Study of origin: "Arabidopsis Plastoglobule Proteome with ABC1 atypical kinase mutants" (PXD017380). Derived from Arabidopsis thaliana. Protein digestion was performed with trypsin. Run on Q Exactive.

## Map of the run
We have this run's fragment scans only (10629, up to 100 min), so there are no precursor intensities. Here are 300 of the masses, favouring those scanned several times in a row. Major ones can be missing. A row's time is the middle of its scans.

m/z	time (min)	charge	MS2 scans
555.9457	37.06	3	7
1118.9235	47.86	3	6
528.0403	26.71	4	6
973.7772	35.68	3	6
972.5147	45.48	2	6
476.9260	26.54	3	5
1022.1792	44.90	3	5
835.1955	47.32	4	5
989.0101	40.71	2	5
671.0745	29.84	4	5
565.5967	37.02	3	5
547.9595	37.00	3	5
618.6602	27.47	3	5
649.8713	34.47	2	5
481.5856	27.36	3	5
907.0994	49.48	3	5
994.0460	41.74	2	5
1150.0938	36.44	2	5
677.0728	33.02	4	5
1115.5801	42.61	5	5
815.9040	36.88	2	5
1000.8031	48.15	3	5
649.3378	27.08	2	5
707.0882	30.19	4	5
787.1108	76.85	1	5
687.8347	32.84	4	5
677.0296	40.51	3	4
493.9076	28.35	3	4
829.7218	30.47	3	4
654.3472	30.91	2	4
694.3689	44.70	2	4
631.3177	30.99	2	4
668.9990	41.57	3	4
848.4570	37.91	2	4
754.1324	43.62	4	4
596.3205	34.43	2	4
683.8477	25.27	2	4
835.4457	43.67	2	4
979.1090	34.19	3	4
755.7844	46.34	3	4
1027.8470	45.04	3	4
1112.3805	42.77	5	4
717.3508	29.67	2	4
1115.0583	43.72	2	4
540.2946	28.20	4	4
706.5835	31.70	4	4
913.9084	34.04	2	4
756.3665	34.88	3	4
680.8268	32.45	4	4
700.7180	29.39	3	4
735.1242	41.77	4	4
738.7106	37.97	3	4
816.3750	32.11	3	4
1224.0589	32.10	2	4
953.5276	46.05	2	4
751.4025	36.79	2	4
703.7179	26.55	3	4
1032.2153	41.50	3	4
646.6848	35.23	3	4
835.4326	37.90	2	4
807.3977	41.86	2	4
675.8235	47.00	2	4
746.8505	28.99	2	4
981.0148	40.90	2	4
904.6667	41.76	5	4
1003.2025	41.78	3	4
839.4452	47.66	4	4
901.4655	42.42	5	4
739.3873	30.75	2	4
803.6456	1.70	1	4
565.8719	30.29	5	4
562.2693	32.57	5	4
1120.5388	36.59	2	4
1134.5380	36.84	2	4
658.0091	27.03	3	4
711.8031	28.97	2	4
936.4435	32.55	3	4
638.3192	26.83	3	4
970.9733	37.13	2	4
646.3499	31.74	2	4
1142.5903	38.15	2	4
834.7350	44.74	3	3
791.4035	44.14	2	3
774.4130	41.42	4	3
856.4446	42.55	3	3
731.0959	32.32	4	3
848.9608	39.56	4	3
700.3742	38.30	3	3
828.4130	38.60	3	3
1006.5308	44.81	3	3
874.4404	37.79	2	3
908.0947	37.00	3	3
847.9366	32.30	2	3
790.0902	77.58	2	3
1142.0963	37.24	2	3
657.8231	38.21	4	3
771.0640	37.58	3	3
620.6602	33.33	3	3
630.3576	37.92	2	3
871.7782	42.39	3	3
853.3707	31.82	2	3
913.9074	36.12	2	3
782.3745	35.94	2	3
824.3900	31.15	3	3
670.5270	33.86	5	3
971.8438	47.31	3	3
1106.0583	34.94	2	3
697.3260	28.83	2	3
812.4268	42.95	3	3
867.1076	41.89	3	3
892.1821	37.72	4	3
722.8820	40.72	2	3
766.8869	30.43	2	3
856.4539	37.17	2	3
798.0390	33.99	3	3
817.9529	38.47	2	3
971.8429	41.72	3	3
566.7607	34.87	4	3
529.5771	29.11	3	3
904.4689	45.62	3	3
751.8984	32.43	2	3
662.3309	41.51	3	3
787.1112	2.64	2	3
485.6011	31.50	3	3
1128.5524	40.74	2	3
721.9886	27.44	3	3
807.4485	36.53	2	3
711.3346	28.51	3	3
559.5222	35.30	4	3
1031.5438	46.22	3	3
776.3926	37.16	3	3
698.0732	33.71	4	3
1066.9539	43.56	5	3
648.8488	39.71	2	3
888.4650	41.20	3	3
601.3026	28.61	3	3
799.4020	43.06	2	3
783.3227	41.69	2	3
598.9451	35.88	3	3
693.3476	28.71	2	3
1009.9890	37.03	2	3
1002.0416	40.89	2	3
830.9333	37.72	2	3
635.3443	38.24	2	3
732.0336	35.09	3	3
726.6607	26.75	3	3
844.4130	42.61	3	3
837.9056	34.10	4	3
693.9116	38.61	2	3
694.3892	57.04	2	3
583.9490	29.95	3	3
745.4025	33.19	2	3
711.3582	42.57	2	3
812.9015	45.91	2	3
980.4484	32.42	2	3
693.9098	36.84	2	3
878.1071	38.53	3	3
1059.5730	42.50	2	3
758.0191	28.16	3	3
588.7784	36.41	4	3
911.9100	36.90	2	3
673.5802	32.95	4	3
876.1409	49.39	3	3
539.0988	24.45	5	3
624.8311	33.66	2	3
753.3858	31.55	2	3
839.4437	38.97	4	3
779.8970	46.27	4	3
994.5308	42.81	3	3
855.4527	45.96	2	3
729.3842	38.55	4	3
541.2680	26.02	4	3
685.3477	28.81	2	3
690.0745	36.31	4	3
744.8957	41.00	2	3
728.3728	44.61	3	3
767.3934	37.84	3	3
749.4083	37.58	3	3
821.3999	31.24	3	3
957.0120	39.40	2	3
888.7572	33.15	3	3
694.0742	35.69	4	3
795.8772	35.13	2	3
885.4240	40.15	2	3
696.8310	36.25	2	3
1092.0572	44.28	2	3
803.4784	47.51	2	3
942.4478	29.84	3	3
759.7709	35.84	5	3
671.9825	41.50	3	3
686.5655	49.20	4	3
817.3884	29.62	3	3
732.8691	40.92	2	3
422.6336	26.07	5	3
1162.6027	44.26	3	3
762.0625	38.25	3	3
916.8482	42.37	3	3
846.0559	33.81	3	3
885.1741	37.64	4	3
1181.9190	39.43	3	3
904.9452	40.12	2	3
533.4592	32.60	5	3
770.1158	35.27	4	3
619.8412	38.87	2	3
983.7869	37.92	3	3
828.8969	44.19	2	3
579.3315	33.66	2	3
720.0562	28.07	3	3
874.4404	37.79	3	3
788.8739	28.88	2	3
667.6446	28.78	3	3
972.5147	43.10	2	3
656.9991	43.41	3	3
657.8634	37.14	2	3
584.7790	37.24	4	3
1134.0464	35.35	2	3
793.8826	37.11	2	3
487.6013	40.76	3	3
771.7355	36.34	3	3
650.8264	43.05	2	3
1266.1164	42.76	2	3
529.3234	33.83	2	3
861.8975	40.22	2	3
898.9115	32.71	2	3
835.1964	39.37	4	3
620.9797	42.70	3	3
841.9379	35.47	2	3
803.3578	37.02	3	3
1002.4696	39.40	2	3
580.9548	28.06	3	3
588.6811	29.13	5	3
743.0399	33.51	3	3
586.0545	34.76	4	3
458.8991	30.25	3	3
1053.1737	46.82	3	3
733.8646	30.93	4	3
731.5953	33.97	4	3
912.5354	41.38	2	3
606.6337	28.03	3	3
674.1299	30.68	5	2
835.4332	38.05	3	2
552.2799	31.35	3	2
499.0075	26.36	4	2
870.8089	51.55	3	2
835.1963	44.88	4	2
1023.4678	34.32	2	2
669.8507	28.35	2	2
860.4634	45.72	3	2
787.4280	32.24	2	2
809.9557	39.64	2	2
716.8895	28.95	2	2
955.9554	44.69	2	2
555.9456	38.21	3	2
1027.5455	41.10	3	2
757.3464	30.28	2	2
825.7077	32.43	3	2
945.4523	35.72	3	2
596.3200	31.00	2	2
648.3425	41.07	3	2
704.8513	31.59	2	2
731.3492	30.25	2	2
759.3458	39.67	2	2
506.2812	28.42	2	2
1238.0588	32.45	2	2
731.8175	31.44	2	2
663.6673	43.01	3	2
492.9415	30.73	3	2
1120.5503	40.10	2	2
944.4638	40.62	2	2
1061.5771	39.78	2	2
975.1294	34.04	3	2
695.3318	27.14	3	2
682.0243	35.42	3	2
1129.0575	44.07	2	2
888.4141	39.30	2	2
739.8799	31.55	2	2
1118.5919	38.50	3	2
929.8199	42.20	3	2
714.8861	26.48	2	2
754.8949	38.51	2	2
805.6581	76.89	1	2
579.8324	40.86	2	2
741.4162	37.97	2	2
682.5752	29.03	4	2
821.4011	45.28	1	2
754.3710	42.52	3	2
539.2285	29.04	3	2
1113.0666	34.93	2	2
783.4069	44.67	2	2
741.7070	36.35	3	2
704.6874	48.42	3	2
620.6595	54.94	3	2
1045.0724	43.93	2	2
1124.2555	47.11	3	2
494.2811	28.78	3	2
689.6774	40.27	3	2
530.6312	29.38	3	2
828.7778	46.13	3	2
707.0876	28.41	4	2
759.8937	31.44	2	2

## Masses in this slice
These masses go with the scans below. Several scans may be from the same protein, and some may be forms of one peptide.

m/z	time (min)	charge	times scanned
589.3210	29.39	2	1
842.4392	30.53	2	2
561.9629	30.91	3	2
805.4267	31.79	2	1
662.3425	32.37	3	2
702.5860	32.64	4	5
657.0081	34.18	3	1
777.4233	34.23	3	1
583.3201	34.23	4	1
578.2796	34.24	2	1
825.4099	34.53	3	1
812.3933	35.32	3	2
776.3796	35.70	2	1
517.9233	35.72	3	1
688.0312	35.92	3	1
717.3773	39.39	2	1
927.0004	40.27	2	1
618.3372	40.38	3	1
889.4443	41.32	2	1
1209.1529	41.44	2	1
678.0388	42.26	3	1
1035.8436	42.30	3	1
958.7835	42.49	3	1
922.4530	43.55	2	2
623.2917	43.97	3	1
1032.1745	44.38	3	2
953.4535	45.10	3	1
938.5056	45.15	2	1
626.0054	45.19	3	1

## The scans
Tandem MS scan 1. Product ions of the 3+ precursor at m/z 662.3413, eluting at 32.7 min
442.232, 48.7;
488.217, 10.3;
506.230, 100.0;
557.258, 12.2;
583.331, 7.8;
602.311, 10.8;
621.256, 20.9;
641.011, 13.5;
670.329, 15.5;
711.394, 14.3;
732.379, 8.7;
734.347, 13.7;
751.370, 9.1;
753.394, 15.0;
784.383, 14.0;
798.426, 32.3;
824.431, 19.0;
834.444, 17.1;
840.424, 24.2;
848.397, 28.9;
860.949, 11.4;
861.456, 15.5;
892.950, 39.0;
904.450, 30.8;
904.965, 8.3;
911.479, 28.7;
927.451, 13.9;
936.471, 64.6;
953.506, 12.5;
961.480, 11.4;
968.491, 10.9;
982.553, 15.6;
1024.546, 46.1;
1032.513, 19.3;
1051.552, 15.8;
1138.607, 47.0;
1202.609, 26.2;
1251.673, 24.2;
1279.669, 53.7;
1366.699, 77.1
Marked peaks: {"y4": 506.23, "y5": 621.26, "y6": 734.35, "y7": 848.40, "y8": 961.48, "y9": 1032.51, "y11": 1202.61, "y12^2+": 670.33, "y17^2+": 892.95, "y18^2+": 936.47, "b9": 840.42, "b10": 953.51, "b11": 1024.55, "b13": 1251.67, "y4-64": 442.23, "y4-18": 488.22, "y5-64": 557.26, "y7-64": 784.38, "y11-64": 1138.61, "y17-64^2+": 860.95, "y18-18^2+": 927.45, "prec-64^3+": 641.01, "y17-64^2+ M+1": 861.46}
Best candidate: ISSGITSHGLALNIDPDM[+15.9949]K
Certainty: 99%

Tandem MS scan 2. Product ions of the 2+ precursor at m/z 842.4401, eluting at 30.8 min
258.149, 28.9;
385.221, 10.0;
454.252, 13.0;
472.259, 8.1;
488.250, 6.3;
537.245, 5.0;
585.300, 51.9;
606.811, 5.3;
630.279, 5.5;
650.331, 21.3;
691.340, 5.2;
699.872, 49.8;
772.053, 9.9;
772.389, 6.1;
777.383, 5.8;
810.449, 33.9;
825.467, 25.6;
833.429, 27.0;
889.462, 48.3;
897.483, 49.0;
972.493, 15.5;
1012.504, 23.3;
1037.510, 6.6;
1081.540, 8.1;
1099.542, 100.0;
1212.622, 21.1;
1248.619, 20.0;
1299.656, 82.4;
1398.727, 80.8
Marked peaks: {"y4": 488.25, "y5": 585.30, "y7": 810.45, "y8": 897.48, "y9": 1012.50, "y10": 1099.54, "y11": 1212.62, "y11^2+": 606.81, "y12": 1299.66, "y12^2+": 650.33, "y13": 1398.73, "y13^2+": 699.87, "b3": 385.22, "b4": 472.26, "y10-18": 1081.54, "b4-18": 454.25, "prec-18^2+": 833.43}
Best candidate: WVVSISDSPKPPSER
Certainty: 99%

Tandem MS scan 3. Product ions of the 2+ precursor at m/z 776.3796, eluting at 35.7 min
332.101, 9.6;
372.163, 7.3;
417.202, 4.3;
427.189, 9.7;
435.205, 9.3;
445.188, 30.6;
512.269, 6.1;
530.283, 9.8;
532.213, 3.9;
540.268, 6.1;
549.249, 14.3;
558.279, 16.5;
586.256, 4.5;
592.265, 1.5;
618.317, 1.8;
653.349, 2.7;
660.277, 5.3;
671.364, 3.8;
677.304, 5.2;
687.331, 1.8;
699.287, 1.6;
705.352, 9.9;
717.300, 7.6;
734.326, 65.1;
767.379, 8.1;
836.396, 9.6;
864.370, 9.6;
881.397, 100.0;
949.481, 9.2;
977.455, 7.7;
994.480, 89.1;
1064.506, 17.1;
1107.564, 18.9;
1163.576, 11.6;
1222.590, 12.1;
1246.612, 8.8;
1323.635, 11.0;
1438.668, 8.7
Marked peaks: {"y4": 435.21, "y5": 549.25, "y6": 677.30, "y7": 734.33, "y8": 881.40, "y9": 994.48, "y10": 1107.56, "y11": 1222.59, "y12": 1323.64, "y13": 1438.67, "b5": 558.28, "b6": 671.36, "y6-17": 660.28, "y7-17": 717.30, "y8-17": 864.37, "y9-17": 977.46, "b5-18": 540.27, "b6-18": 653.35, "a5": 530.28, "prec-18^2+": 767.38}
Best candidate: LDTDILFGQNAGC[+57.0215]K
Certainty: 99%

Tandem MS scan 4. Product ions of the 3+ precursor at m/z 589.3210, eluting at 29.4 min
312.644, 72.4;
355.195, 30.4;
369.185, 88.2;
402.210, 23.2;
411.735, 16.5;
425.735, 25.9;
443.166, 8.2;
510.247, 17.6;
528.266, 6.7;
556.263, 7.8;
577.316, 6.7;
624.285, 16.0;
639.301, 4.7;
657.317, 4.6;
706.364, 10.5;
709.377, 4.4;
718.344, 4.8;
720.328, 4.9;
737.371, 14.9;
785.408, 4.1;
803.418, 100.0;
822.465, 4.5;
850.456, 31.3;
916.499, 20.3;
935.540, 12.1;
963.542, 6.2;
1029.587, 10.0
Marked peaks: {"y5": 577.32, "y6": 706.36, "y7": 803.42, "y7^2+": 402.21, "y8": 916.50, "y9": 1029.59, "b4": 510.25, "b5": 624.29, "b5^2+": 312.64, "b6": 737.37, "b6^2+": 369.19, "b7": 850.46, "b7^2+": 425.74, "b8": 963.54, "y7-18": 785.41, "a6": 709.38, "a7": 822.47, "a8": 935.54, "int PESEL": 556.26}
Best candidate: RTDHNLLIPESELTK
Certainty: 99%

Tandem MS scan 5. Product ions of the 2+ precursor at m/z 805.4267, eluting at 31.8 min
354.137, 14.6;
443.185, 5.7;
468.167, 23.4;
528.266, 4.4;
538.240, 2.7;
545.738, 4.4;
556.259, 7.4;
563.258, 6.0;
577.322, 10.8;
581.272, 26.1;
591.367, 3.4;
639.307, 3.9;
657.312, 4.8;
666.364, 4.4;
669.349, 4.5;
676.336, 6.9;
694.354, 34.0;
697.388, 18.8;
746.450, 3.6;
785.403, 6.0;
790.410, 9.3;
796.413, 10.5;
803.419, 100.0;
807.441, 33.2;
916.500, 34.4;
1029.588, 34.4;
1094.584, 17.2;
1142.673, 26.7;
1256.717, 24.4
Relative to scan 4, the neutral mass is about 156.10 Da lighter. The peaks in common include scan 4's y5, y7, y8 and y9. Moved by the same mass: scan 4's b6 to 581.27 (b5 here), b7 to 694.35 (b6 here), b8 to 807.44 (b7 here).
Marked peaks: {"y5": 577.32, "y7": 803.42, "y8": 916.50, "y9": 1029.59, "y10": 1142.67, "y11": 1256.72, "y12^2+": 697.39, "b5": 581.27, "b6": 694.35, "b7": 807.44, "y7-18": 785.40, "b5-18": 563.26, "b7-17": 790.41, "a6": 666.36, "int PESELT": 657.31}
Best candidate: TDHNLLIPESELTK
Certainty: 99%

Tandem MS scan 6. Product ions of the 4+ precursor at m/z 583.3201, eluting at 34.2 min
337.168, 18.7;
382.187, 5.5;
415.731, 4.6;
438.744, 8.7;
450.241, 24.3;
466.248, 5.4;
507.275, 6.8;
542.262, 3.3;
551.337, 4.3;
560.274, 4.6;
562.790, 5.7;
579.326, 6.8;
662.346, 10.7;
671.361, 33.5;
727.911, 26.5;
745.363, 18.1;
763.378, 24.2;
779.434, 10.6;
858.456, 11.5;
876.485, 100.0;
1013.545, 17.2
Marked peaks: {"y7": 779.43, "y8": 876.49, "y8^2+": 438.74, "y9": 1013.55, "y9^2+": 507.28, "y12^2+": 671.36, "y13^2+": 727.91, "b3": 337.17, "b4": 450.24, "b7": 763.38, "b7^2+": 382.19, "y10-17^2+": 562.79, "y12-18^2+": 662.35, "b7-18": 745.36, "b8-18": 858.46, "int PPTYT": 560.27}
Best candidate: AHQIPDTLLSLQHPPTYTLGK
Certainty: 90%

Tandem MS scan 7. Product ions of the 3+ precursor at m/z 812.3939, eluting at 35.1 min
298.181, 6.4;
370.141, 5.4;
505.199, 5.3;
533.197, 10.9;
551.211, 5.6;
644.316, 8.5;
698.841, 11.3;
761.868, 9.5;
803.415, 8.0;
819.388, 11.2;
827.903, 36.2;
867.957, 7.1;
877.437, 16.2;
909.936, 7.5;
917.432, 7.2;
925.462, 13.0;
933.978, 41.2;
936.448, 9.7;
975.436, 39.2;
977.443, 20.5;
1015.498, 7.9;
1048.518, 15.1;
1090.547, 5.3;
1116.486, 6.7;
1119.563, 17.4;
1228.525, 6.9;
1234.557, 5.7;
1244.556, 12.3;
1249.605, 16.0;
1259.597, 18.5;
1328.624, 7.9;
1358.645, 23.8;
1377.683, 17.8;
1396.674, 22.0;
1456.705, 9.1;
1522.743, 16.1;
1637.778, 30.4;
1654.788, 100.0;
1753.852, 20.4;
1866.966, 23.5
Marked peaks: nothing assigned
Best candidate: unknown

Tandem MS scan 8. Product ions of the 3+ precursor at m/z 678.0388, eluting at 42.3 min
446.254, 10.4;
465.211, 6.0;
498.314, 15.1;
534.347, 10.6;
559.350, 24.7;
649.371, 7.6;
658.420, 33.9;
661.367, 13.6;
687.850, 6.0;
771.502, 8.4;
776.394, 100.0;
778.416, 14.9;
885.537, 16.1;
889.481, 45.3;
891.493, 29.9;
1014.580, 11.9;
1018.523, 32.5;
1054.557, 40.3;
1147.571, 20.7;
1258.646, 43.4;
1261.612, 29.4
Marked peaks: {"y4": 446.25, "y5": 559.35, "y6": 658.42, "y7": 771.50, "y8": 885.54, "y9": 1014.58, "b5": 661.37, "b6": 776.39, "b7": 889.48, "b8": 1018.52, "b9": 1147.57, "b10": 1261.61, "b11^2+": 687.85}
Best candidate: RVEIYDLEENLVIDLAK
Certainty: 99%

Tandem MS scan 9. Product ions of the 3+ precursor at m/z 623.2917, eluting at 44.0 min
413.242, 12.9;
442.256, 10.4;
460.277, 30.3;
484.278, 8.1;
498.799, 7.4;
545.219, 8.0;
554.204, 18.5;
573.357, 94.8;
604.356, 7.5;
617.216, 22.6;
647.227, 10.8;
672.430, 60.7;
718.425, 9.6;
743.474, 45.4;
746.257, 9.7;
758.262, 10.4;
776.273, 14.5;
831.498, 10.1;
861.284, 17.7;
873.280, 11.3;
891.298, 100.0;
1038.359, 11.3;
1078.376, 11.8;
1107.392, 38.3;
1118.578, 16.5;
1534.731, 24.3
Marked peaks: {"y4": 460.28, "y5": 573.36, "y6": 672.43, "y7": 743.47, "b6": 647.23, "b7": 776.27, "b8": 891.30, "b9": 1038.36, "b7-18": 758.26, "b8-18": 873.28, "b10-18": 1107.39, "int AVIE": 413.24}
Best candidate: SYGLSDEDFSAVIEALK + an aluminium ion in place of three protons (+23.958 Da) (site open)
Certainty: 90%

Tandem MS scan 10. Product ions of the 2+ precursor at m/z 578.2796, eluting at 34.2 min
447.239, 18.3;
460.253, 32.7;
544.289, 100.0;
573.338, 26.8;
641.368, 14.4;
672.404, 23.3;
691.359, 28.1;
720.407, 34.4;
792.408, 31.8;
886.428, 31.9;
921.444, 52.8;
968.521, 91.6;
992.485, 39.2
Marked peaks: {"y4": 447.24, "y5": 544.29, "y6": 691.36, "y7": 792.41, "y8": 921.44, "y9": 992.49}
Best candidate: YAETFPWGGK
Certainty: 99%

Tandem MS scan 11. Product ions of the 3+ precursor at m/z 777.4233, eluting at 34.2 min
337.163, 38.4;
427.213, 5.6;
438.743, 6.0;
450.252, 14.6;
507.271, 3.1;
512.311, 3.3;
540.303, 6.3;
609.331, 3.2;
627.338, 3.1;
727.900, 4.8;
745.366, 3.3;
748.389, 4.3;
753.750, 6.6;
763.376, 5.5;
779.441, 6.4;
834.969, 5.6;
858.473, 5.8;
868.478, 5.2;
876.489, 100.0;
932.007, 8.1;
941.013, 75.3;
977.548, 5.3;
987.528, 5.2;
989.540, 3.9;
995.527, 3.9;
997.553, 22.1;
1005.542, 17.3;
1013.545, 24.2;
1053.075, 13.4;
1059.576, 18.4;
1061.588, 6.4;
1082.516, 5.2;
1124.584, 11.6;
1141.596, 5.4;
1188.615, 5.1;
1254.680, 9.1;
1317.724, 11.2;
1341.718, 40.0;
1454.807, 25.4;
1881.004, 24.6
Same neutral mass as scan 6, at another charge and at about the same time. Recurring here: that scan's b3, b4, b7, y7, y8, y8^2+, y9 and y9^2+.
Marked peaks: {"y7": 779.44, "y8": 876.49, "y8^2+": 438.74, "y9": 1013.55, "y9^2+": 507.27, "y10": 1141.60, "y11": 1254.68, "y12": 1341.72, "y13": 1454.81, "y15^2+": 834.97, "y17": 1881.00, "y17^2+": 941.01, "y18^2+": 997.55, "y19^2+": 1061.59, "y20^3+": 753.75, "b3": 337.16, "b4": 450.25, "b7": 763.38, "b9": 989.54, "b12": 1317.72, "b13^2+": 727.90, "y8-18": 858.47, "y9-18": 995.53, "y10-17": 1124.58, "y17-18^2+": 932.01, "y19-17^2+": 1053.08, "b7-18": 745.37, "int PDTLL": 540.30, "int PDTLLS": 627.34}
Best candidate: AHQIPDTLLSLQHPPTYTLGK
Certainty: 99%

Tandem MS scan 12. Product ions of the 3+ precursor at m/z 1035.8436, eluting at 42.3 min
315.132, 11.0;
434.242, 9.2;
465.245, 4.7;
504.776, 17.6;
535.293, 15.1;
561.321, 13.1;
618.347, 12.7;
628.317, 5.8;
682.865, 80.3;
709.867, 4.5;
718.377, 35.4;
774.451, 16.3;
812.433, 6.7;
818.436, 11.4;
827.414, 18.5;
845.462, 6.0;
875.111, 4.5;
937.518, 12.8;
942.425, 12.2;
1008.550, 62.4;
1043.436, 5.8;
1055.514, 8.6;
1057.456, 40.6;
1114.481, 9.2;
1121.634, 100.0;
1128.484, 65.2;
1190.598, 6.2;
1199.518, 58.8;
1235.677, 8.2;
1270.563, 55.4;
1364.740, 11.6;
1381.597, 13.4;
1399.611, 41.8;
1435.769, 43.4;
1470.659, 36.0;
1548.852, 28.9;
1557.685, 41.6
Marked peaks: {"y3": 434.24, "y4": 535.29, "y7": 942.43, "y8": 1057.46, "y9": 1128.48, "y10": 1199.52, "y11": 1270.56, "y12": 1399.61, "y13": 1470.66, "y14": 1557.69, "b8": 774.45, "b9": 937.52, "b10": 1008.55, "b11": 1121.63, "b12": 1235.68, "b13": 1364.74, "b14": 1435.77, "b15": 1548.85, "y12-18": 1381.60, "int NEA": 315.13, "int PPGNV": 465.25}
Best candidate: VPIPPGNVYAINEALSAEAAADDYETC[+71.0371]LK
Certainty: 70%
Also possible: none of these 30%

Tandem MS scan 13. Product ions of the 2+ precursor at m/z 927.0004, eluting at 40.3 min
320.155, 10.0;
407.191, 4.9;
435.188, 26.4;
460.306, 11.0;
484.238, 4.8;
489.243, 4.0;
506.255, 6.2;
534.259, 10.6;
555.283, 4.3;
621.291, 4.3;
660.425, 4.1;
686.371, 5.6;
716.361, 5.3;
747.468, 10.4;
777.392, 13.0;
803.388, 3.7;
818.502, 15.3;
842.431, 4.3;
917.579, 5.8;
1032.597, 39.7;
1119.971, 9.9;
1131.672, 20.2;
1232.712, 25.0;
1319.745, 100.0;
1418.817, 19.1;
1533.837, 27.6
Marked peaks: {"y4": 460.31, "y6": 660.43, "y7": 747.47, "y8": 818.50, "y9": 917.58, "y10": 1032.60, "y11": 1131.67, "y12": 1232.71, "y13": 1319.75, "y14": 1418.82, "y15": 1533.84, "b3": 320.16, "b4": 435.19, "b5": 534.26, "b6": 621.29, "b8-18": 803.39, "a4": 407.19}
Best candidate: GYVDVSTVDVASSILISK
Certainty: 99%

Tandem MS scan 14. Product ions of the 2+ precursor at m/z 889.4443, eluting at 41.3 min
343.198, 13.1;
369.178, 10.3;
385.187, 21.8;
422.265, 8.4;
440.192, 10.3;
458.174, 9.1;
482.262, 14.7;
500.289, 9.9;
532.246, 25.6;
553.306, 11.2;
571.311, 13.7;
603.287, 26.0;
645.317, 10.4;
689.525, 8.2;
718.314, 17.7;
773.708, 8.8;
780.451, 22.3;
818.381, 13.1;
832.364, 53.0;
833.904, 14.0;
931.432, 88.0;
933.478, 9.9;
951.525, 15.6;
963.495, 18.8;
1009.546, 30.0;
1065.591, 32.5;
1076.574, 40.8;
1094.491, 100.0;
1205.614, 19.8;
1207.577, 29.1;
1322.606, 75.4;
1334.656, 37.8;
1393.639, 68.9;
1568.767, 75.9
Marked peaks: {"y4": 385.19, "y5": 532.25, "y6": 603.29, "y7": 718.31, "y8": 832.36, "y9": 931.43, "y10": 1094.49, "y11": 1207.58, "y12": 1322.61, "y13": 1393.64, "b6": 571.31, "b6-18": 553.31, "int ASLA": 343.20}
Best candidate: LASLADLYVNDAFGTAH
Certainty: 99%

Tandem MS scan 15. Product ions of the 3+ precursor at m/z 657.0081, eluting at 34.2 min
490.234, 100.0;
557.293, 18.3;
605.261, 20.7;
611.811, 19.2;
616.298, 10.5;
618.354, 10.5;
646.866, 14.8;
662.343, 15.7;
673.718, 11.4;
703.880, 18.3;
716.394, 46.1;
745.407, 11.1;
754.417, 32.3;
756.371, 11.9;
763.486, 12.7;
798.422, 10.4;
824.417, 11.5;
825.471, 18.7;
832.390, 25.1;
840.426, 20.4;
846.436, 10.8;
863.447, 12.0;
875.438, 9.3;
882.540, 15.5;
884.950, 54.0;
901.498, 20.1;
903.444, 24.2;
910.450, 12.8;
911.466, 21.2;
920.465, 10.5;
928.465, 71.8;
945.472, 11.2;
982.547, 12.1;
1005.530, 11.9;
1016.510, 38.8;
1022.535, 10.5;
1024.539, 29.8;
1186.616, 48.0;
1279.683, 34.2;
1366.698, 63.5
Relative to scan 1, the neutral mass is about 16.00 Da lighter. Recurring here: that scan's b9 and b11. Moved by the same mass: that scan's y4 to 490.23, y5 to 605.26, y7 to 832.39, y8 to 945.47, y9 to 1016.51.
Marked peaks: {"y4": 490.23, "y5": 605.26, "y7": 832.39, "y8": 945.47, "y9": 1016.51, "y11": 1186.62, "y12^2+": 662.34, "y17^2+": 884.95, "y18^2+": 928.47, "b9": 840.43, "b11": 1024.54, "b17^2+": 846.44, "b18-17^2+": 903.44}
Best candidate: ISSGITSHGLALNIDPDMK
Certainty: 99%

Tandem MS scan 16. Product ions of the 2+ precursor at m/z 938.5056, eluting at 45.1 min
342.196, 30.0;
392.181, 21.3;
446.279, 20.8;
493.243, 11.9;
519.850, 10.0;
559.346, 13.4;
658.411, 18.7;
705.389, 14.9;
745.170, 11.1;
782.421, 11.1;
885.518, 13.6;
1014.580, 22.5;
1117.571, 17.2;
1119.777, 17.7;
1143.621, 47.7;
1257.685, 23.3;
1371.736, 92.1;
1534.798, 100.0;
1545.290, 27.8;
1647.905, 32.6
Against scan 8, the neutral mass is about 156.10 Da lighter. Recurring here: scan 8's y5, y6 and y9.
Marked peaks: {"y5": 559.35, "y6": 658.41, "y9": 1014.58, "y10": 1143.62, "y12": 1371.74, "y13": 1534.80, "int IYD": 392.18}
Best candidate: VEIYDLEENLVIDLAK
Certainty: 90%

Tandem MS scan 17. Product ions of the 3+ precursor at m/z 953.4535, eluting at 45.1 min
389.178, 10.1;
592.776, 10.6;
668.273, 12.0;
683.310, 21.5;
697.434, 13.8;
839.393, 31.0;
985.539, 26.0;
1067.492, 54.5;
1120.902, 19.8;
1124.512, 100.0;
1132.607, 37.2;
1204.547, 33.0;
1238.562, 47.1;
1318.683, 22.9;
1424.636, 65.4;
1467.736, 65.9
Marked peaks: {"y5": 683.31, "y7": 839.39, "y9": 1067.49, "y10": 1124.51, "y11": 1238.56, "y12": 1424.64, "b11-18": 1204.55}
Best candidate: TFNEALDTTQTVIWNGPMGVFEMEK
Certainty: 90%

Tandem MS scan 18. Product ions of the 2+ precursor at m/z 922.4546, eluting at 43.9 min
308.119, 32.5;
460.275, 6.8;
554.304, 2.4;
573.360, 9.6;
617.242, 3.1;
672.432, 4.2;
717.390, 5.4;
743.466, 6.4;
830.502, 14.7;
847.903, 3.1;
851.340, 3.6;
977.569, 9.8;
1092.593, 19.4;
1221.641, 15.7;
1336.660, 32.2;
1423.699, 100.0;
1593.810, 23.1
Relative to scan 9, this peptide measures about 23.96 Da lighter. Recurring here: that scan's y4, y5, y6 and y7.
Marked peaks: {"y4": 460.28, "y5": 573.36, "y6": 672.43, "y7": 743.47, "y8": 830.50, "y9": 977.57, "y10": 1092.59, "y11": 1221.64, "y12": 1336.66, "y13": 1423.70, "y15": 1593.81, "b3": 308.12}
Best candidate: SYGLSDEDFSAVIEALK
Certainty: 99%

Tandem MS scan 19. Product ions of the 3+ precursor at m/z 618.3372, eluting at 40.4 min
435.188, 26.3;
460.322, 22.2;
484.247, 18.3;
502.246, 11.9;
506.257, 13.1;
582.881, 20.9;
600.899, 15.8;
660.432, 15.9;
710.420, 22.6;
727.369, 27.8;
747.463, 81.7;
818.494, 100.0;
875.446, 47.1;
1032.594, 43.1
Same neutral mass as scan 13, in a different charge state and at about the same time. The peaks in common include that scan's b4, y6, y7, y8 and y10.
Marked peaks: {"y6": 660.43, "y7": 747.46, "y8": 818.49, "y10": 1032.59, "b4": 435.19}
Best candidate: GYVDVSTVDVASSILISK
Certainty: 90%

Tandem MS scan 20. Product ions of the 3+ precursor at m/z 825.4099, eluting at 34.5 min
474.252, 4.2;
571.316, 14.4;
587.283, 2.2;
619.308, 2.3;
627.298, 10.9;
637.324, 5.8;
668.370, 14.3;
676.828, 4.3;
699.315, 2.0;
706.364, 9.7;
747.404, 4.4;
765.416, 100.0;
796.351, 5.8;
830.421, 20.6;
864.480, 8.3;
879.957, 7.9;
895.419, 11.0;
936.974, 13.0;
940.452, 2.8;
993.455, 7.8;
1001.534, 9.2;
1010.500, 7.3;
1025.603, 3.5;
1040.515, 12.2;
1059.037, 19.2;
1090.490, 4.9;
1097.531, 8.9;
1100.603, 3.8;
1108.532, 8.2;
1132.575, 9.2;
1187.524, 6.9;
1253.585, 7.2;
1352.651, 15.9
Marked peaks: {"y4": 474.25, "y5": 571.32, "y6": 668.37, "y7": 765.42, "y8": 864.48, "y9": 1001.53, "y10": 1100.60, "y15^2+": 830.42, "y16^2+": 879.96, "y17^2+": 936.97, "y18^2+": 1010.50, "y19^2+": 1059.04, "y7-18": 747.40, "b16-17^2+": 895.42, "b19-18^2+": 1040.52, "int PFNVE": 587.28, "int PPPPTE": 619.31}
Best candidate: IDEPFNVEEAETVHVPPPPTEK
Certainty: 99%

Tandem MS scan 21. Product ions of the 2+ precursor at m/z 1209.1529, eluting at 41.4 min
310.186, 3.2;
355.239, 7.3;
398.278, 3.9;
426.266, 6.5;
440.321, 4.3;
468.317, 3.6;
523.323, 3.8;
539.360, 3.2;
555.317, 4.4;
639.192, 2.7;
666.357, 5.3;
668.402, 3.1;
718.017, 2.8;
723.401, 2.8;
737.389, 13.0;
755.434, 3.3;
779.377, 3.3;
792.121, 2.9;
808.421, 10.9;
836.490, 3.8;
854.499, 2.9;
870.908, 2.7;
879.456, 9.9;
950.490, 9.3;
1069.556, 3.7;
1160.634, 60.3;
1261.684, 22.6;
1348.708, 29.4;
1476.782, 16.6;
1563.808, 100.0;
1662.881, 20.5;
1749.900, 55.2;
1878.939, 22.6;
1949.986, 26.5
Marked peaks: {"y5": 666.36, "y6": 737.39, "y7": 808.42, "y8": 879.46, "y9": 950.49, "y11": 1160.63, "y12": 1261.68, "y13": 1348.71, "y14": 1476.78, "y15": 1563.81, "y16": 1662.88, "y17": 1749.90, "y18": 1878.94, "y19": 1949.99, "b4": 355.24, "b5": 468.32, "b6": 539.36, "b7": 668.40, "b8": 755.43, "b9": 854.50, "b9-18": 836.49}
Best candidate: LALGLAESVSQSTPIAAAANELYK
Certainty: 99%

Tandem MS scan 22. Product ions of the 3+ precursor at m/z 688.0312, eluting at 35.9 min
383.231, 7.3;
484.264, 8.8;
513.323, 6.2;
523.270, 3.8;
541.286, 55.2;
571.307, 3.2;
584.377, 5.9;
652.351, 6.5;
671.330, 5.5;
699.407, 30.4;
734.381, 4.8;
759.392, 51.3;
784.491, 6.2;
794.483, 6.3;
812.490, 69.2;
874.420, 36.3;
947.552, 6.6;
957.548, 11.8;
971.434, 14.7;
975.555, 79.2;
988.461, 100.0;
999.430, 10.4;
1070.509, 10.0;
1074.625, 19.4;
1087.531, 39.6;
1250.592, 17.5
Marked peaks: {"y4": 484.26, "y5": 541.29, "y7": 759.39, "y8": 874.42, "y9": 988.46, "y10": 1087.53, "y11": 1250.59, "b6": 584.38, "b7": 699.41, "b8": 812.49, "b9": 975.56, "b10": 1074.63, "b12^2+": 652.35, "y5-18": 523.27, "y6-17": 671.33, "y9-17": 971.43, "y10-17": 1070.51, "b4-17": 383.23, "b8-18": 794.48, "b9-18": 957.55, "a8": 784.49}
Best candidate: KLASLADLYVNDAFGTAHR
Certainty: 99%

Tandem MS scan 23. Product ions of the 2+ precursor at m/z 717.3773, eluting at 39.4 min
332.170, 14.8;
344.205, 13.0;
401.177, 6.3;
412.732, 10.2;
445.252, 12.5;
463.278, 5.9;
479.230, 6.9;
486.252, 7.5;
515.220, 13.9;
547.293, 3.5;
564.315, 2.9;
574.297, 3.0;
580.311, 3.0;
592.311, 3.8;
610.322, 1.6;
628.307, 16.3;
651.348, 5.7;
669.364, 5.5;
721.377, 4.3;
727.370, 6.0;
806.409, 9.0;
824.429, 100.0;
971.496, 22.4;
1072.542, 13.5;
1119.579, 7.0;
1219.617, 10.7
Marked peaks: {"y4": 401.18, "y5": 515.22, "y6": 628.31, "y7": 727.37, "y8": 824.43, "y9": 971.50, "y9^2+": 486.25, "y10": 1072.54, "y11": 1219.62, "b5": 610.32, "y8-18": 806.41, "b4-18": 445.25, "b5-18": 592.31}
Best candidate: ITFTFPVINSSAH
Certainty: 99%

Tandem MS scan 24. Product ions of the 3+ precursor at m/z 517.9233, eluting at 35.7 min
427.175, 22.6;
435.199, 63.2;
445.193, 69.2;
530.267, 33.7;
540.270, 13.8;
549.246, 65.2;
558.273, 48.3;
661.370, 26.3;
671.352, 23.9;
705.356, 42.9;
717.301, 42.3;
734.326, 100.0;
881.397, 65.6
The same neutral mass as scan 3, in a different charge state and at about the same time. Recurring here: scan 3's b5, b6, y4, y5, y7 and y8.
Marked peaks: {"y4": 435.20, "y5": 549.25, "y7": 734.33, "y8": 881.40, "b4": 445.19, "b5": 558.27, "b6": 671.35, "y7-17": 717.30, "b4-18": 427.18, "b5-18": 540.27}
Best candidate: LDTDILFGQNAGC[+57.0215]K
Certainty: 90%

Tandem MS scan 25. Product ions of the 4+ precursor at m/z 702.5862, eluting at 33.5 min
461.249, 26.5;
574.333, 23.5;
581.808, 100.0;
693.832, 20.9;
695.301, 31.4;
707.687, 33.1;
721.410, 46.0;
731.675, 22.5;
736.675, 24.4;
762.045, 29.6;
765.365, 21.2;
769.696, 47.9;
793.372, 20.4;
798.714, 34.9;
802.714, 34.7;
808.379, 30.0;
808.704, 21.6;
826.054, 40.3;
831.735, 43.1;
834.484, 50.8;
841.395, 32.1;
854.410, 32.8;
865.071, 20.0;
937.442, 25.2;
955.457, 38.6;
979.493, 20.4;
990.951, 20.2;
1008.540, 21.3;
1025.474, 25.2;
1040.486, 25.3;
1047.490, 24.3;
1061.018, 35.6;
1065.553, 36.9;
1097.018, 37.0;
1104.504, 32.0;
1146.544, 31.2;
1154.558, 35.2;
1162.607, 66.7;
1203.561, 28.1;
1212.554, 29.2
Marked peaks: nothing assigned
Best candidate: unidentified

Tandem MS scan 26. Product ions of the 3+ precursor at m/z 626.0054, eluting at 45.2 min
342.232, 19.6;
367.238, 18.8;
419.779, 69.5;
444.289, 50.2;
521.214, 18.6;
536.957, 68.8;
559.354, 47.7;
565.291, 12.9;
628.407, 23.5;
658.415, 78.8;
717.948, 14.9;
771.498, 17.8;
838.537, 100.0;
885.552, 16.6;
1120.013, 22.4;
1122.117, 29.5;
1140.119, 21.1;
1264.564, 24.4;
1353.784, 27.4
Relative to scan 8, this peptide measures about 156.10 Da lighter. Recurring here: scan 8's y5, y6, y7 and y8.
Marked peaks: {"y5": 559.35, "y6": 658.42, "y7": 771.50, "y8": 885.55}
Best candidate: VEIYDLEENLVIDLAK
Certainty: 90%

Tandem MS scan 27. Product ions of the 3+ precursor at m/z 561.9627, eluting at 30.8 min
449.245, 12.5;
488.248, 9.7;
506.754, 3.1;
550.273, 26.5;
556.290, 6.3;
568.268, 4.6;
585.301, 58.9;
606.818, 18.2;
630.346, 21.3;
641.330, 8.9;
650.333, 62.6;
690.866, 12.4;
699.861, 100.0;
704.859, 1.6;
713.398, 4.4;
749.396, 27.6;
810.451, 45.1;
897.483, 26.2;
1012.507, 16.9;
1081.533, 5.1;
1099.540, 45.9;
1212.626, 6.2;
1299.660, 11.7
Same neutral mass as scan 2, at another charge and at about the same time. Recurring here: that scan's y8, y9, y10, y11, y11^2+, y12, y12^2+ and y13^2+.
Marked peaks: {"y4": 488.25, "y5": 585.30, "y6": 713.40, "y7": 810.45, "y8": 897.48, "y8^2+": 449.25, "y9": 1012.51, "y9^2+": 506.75, "y10": 1099.54, "y10^2+": 550.27, "y11": 1212.63, "y11^2+": 606.82, "y12": 1299.66, "y12^2+": 650.33, "y13^2+": 699.86, "y14^2+": 749.40, "b13^2+": 690.87, "y5-17": 568.27, "y10-18": 1081.53, "y12-18^2+": 641.33, "prec-17^3+": 556.29}
Best candidate: WVVSISDSPKPPSER
Certainty: 99%

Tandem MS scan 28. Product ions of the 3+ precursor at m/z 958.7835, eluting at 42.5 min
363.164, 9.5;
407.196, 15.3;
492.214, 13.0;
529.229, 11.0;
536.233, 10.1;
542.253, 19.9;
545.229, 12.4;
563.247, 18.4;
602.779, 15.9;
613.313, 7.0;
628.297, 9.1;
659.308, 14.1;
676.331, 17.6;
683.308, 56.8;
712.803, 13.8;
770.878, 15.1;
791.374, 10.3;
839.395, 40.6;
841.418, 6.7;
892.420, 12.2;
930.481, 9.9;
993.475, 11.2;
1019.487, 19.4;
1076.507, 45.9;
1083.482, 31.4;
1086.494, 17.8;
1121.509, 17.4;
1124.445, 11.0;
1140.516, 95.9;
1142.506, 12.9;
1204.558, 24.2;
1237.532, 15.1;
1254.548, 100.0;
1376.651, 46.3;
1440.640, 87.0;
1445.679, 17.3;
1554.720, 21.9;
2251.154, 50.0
Against scan 17, the neutral mass is about 15.99 Da heavier. Recurring here: scan 17's y5 and y7. Shifted by that mass: that scan's y9 to 1083.48, y10 to 1140.52, y11 to 1254.55, y12 to 1440.64.
Marked peaks: {"y3": 407.20, "y4": 536.23, "y5": 683.31, "y7": 839.40, "y9": 1083.48, "y9^2+": 542.25, "y10": 1140.52, "y11": 1254.55, "y12": 1440.64, "b3": 363.16, "b4": 492.21, "b5": 563.25, "b6": 676.33, "b8": 892.42, "b10": 1121.51, "y9-64": 1019.49, "y10-64": 1076.51, "y11-17": 1237.53, "b5-18": 545.23, "b6-17": 659.31, "b11-18": 1204.56}
Best candidate: TFNEALDTTQTVIWNGPM[+15.9949]GVFEMEK
Certainty: 99%

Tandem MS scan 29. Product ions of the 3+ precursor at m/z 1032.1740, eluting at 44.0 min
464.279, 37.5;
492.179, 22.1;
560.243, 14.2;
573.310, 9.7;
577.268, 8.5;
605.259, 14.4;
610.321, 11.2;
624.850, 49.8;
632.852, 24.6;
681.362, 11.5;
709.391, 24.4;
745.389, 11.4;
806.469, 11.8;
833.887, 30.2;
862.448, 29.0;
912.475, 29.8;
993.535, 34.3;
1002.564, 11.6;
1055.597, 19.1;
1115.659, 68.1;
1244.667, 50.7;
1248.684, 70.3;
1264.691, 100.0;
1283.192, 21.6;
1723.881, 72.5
Marked peaks: nothing assigned
Best candidate: no confident match

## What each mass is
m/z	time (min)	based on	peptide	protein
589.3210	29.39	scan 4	RTDHNLLIPESELTK	LIP2
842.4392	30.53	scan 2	WVVSISDSPKPPSER	PGL3
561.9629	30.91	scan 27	WVVSISDSPKPPSER	PGL3
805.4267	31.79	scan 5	TDHNLLIPESELTK	LIP2
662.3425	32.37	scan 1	ISSGITSHGLALNIDPDM[+15.9949]K	LIP2
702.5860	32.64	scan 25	unknown	-
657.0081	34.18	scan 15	ISSGITSHGLALNIDPDMK	LIP2
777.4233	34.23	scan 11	AHQIPDTLLSLQHPPTYTLGK	LIP2
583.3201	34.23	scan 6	AHQIPDTLLSLQHPPTYTLGK	LIP2
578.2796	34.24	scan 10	YAETFPWGGK	HY2
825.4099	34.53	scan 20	IDEPFNVEEAETVHVPPPPTEK	protein-serine/threonine phosphatase (A0A7G2F6K7)
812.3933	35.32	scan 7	unknown	-
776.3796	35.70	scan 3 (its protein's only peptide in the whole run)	LDTDILFGQNAGC[+57.0215]K	PGLP2 (rests on one peptide)
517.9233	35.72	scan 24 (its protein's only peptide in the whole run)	LDTDILFGQNAGC[+57.0215]K	PGLP2 (rests on one peptide)
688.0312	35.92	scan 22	KLASLADLYVNDAFGTAHR	PGK1 (or a close relative)
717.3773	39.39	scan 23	ITFTFPVINSSAH	PGL3
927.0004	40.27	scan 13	GYVDVSTVDVASSILISK	GLYR2
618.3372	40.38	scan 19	GYVDVSTVDVASSILISK	GLYR2
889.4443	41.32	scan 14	LASLADLYVNDAFGTAH	PGK1 (or a close relative)
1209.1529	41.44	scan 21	LALGLAESVSQSTPIAAAANELYK	GLYR2
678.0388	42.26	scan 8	RVEIYDLEENLVIDLAK	PGL3
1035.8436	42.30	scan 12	VPIPPGNVYAINEALSAEAAADDYETC[+71.0371]LK (uncertain)	PGL3, if the peptide is right
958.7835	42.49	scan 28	TFNEALDTTQTVIWNGPM[+15.9949]GVFEMEK	PGK1
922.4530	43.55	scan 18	SYGLSDEDFSAVIEALK	GLYR2
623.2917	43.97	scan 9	SYGLSDEDFSAVIEALK and an aluminium ion in place of three protons (+23.958 Da), position not fixed by the fragments	GLYR2
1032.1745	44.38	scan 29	unknown	-
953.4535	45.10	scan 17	TFNEALDTTQTVIWNGPMGVFEMEK	PGK1
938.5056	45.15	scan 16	VEIYDLEENLVIDLAK	PGL3
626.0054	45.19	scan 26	VEIYDLEENLVIDLAK	PGL3

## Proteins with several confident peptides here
- Scans 1, 4, 5, 6, 11 and 15: 4 peptides of Octanoyltransferase LIP2, mitochondrial (LIP2, Q9SXP7). These scans cover residues 33-53, 55-69 and 152-170 of its 235 residues.
- Scans 2, 8, 16, 23, 26 and 27: 4 peptides of 6-phosphogluconolactonase 3, chloroplastic (PGL3, Q84WW2). These scans cover residues 82-98 and 250-277 of its 325 residues. Scan 12 may belong here too.
- Scans 9, 13, 18, 19 and 21: 3 peptides of Glyoxylate/succinic semialdehyde reductase 2, chloroplastic (GLYR2, F4I907). These scans cover residues 155-172, 308-331 and 335-351 of its 358 residues.
- Scans 14, 17, 22 and 28: 3 peptides of Phosphoglycerate kinase 1, chloroplastic (PGK1, Q9LD57). These scans cover residues 212-230 and 382-406 of its 481 residues. 2 of the peptides could also come from a close relative.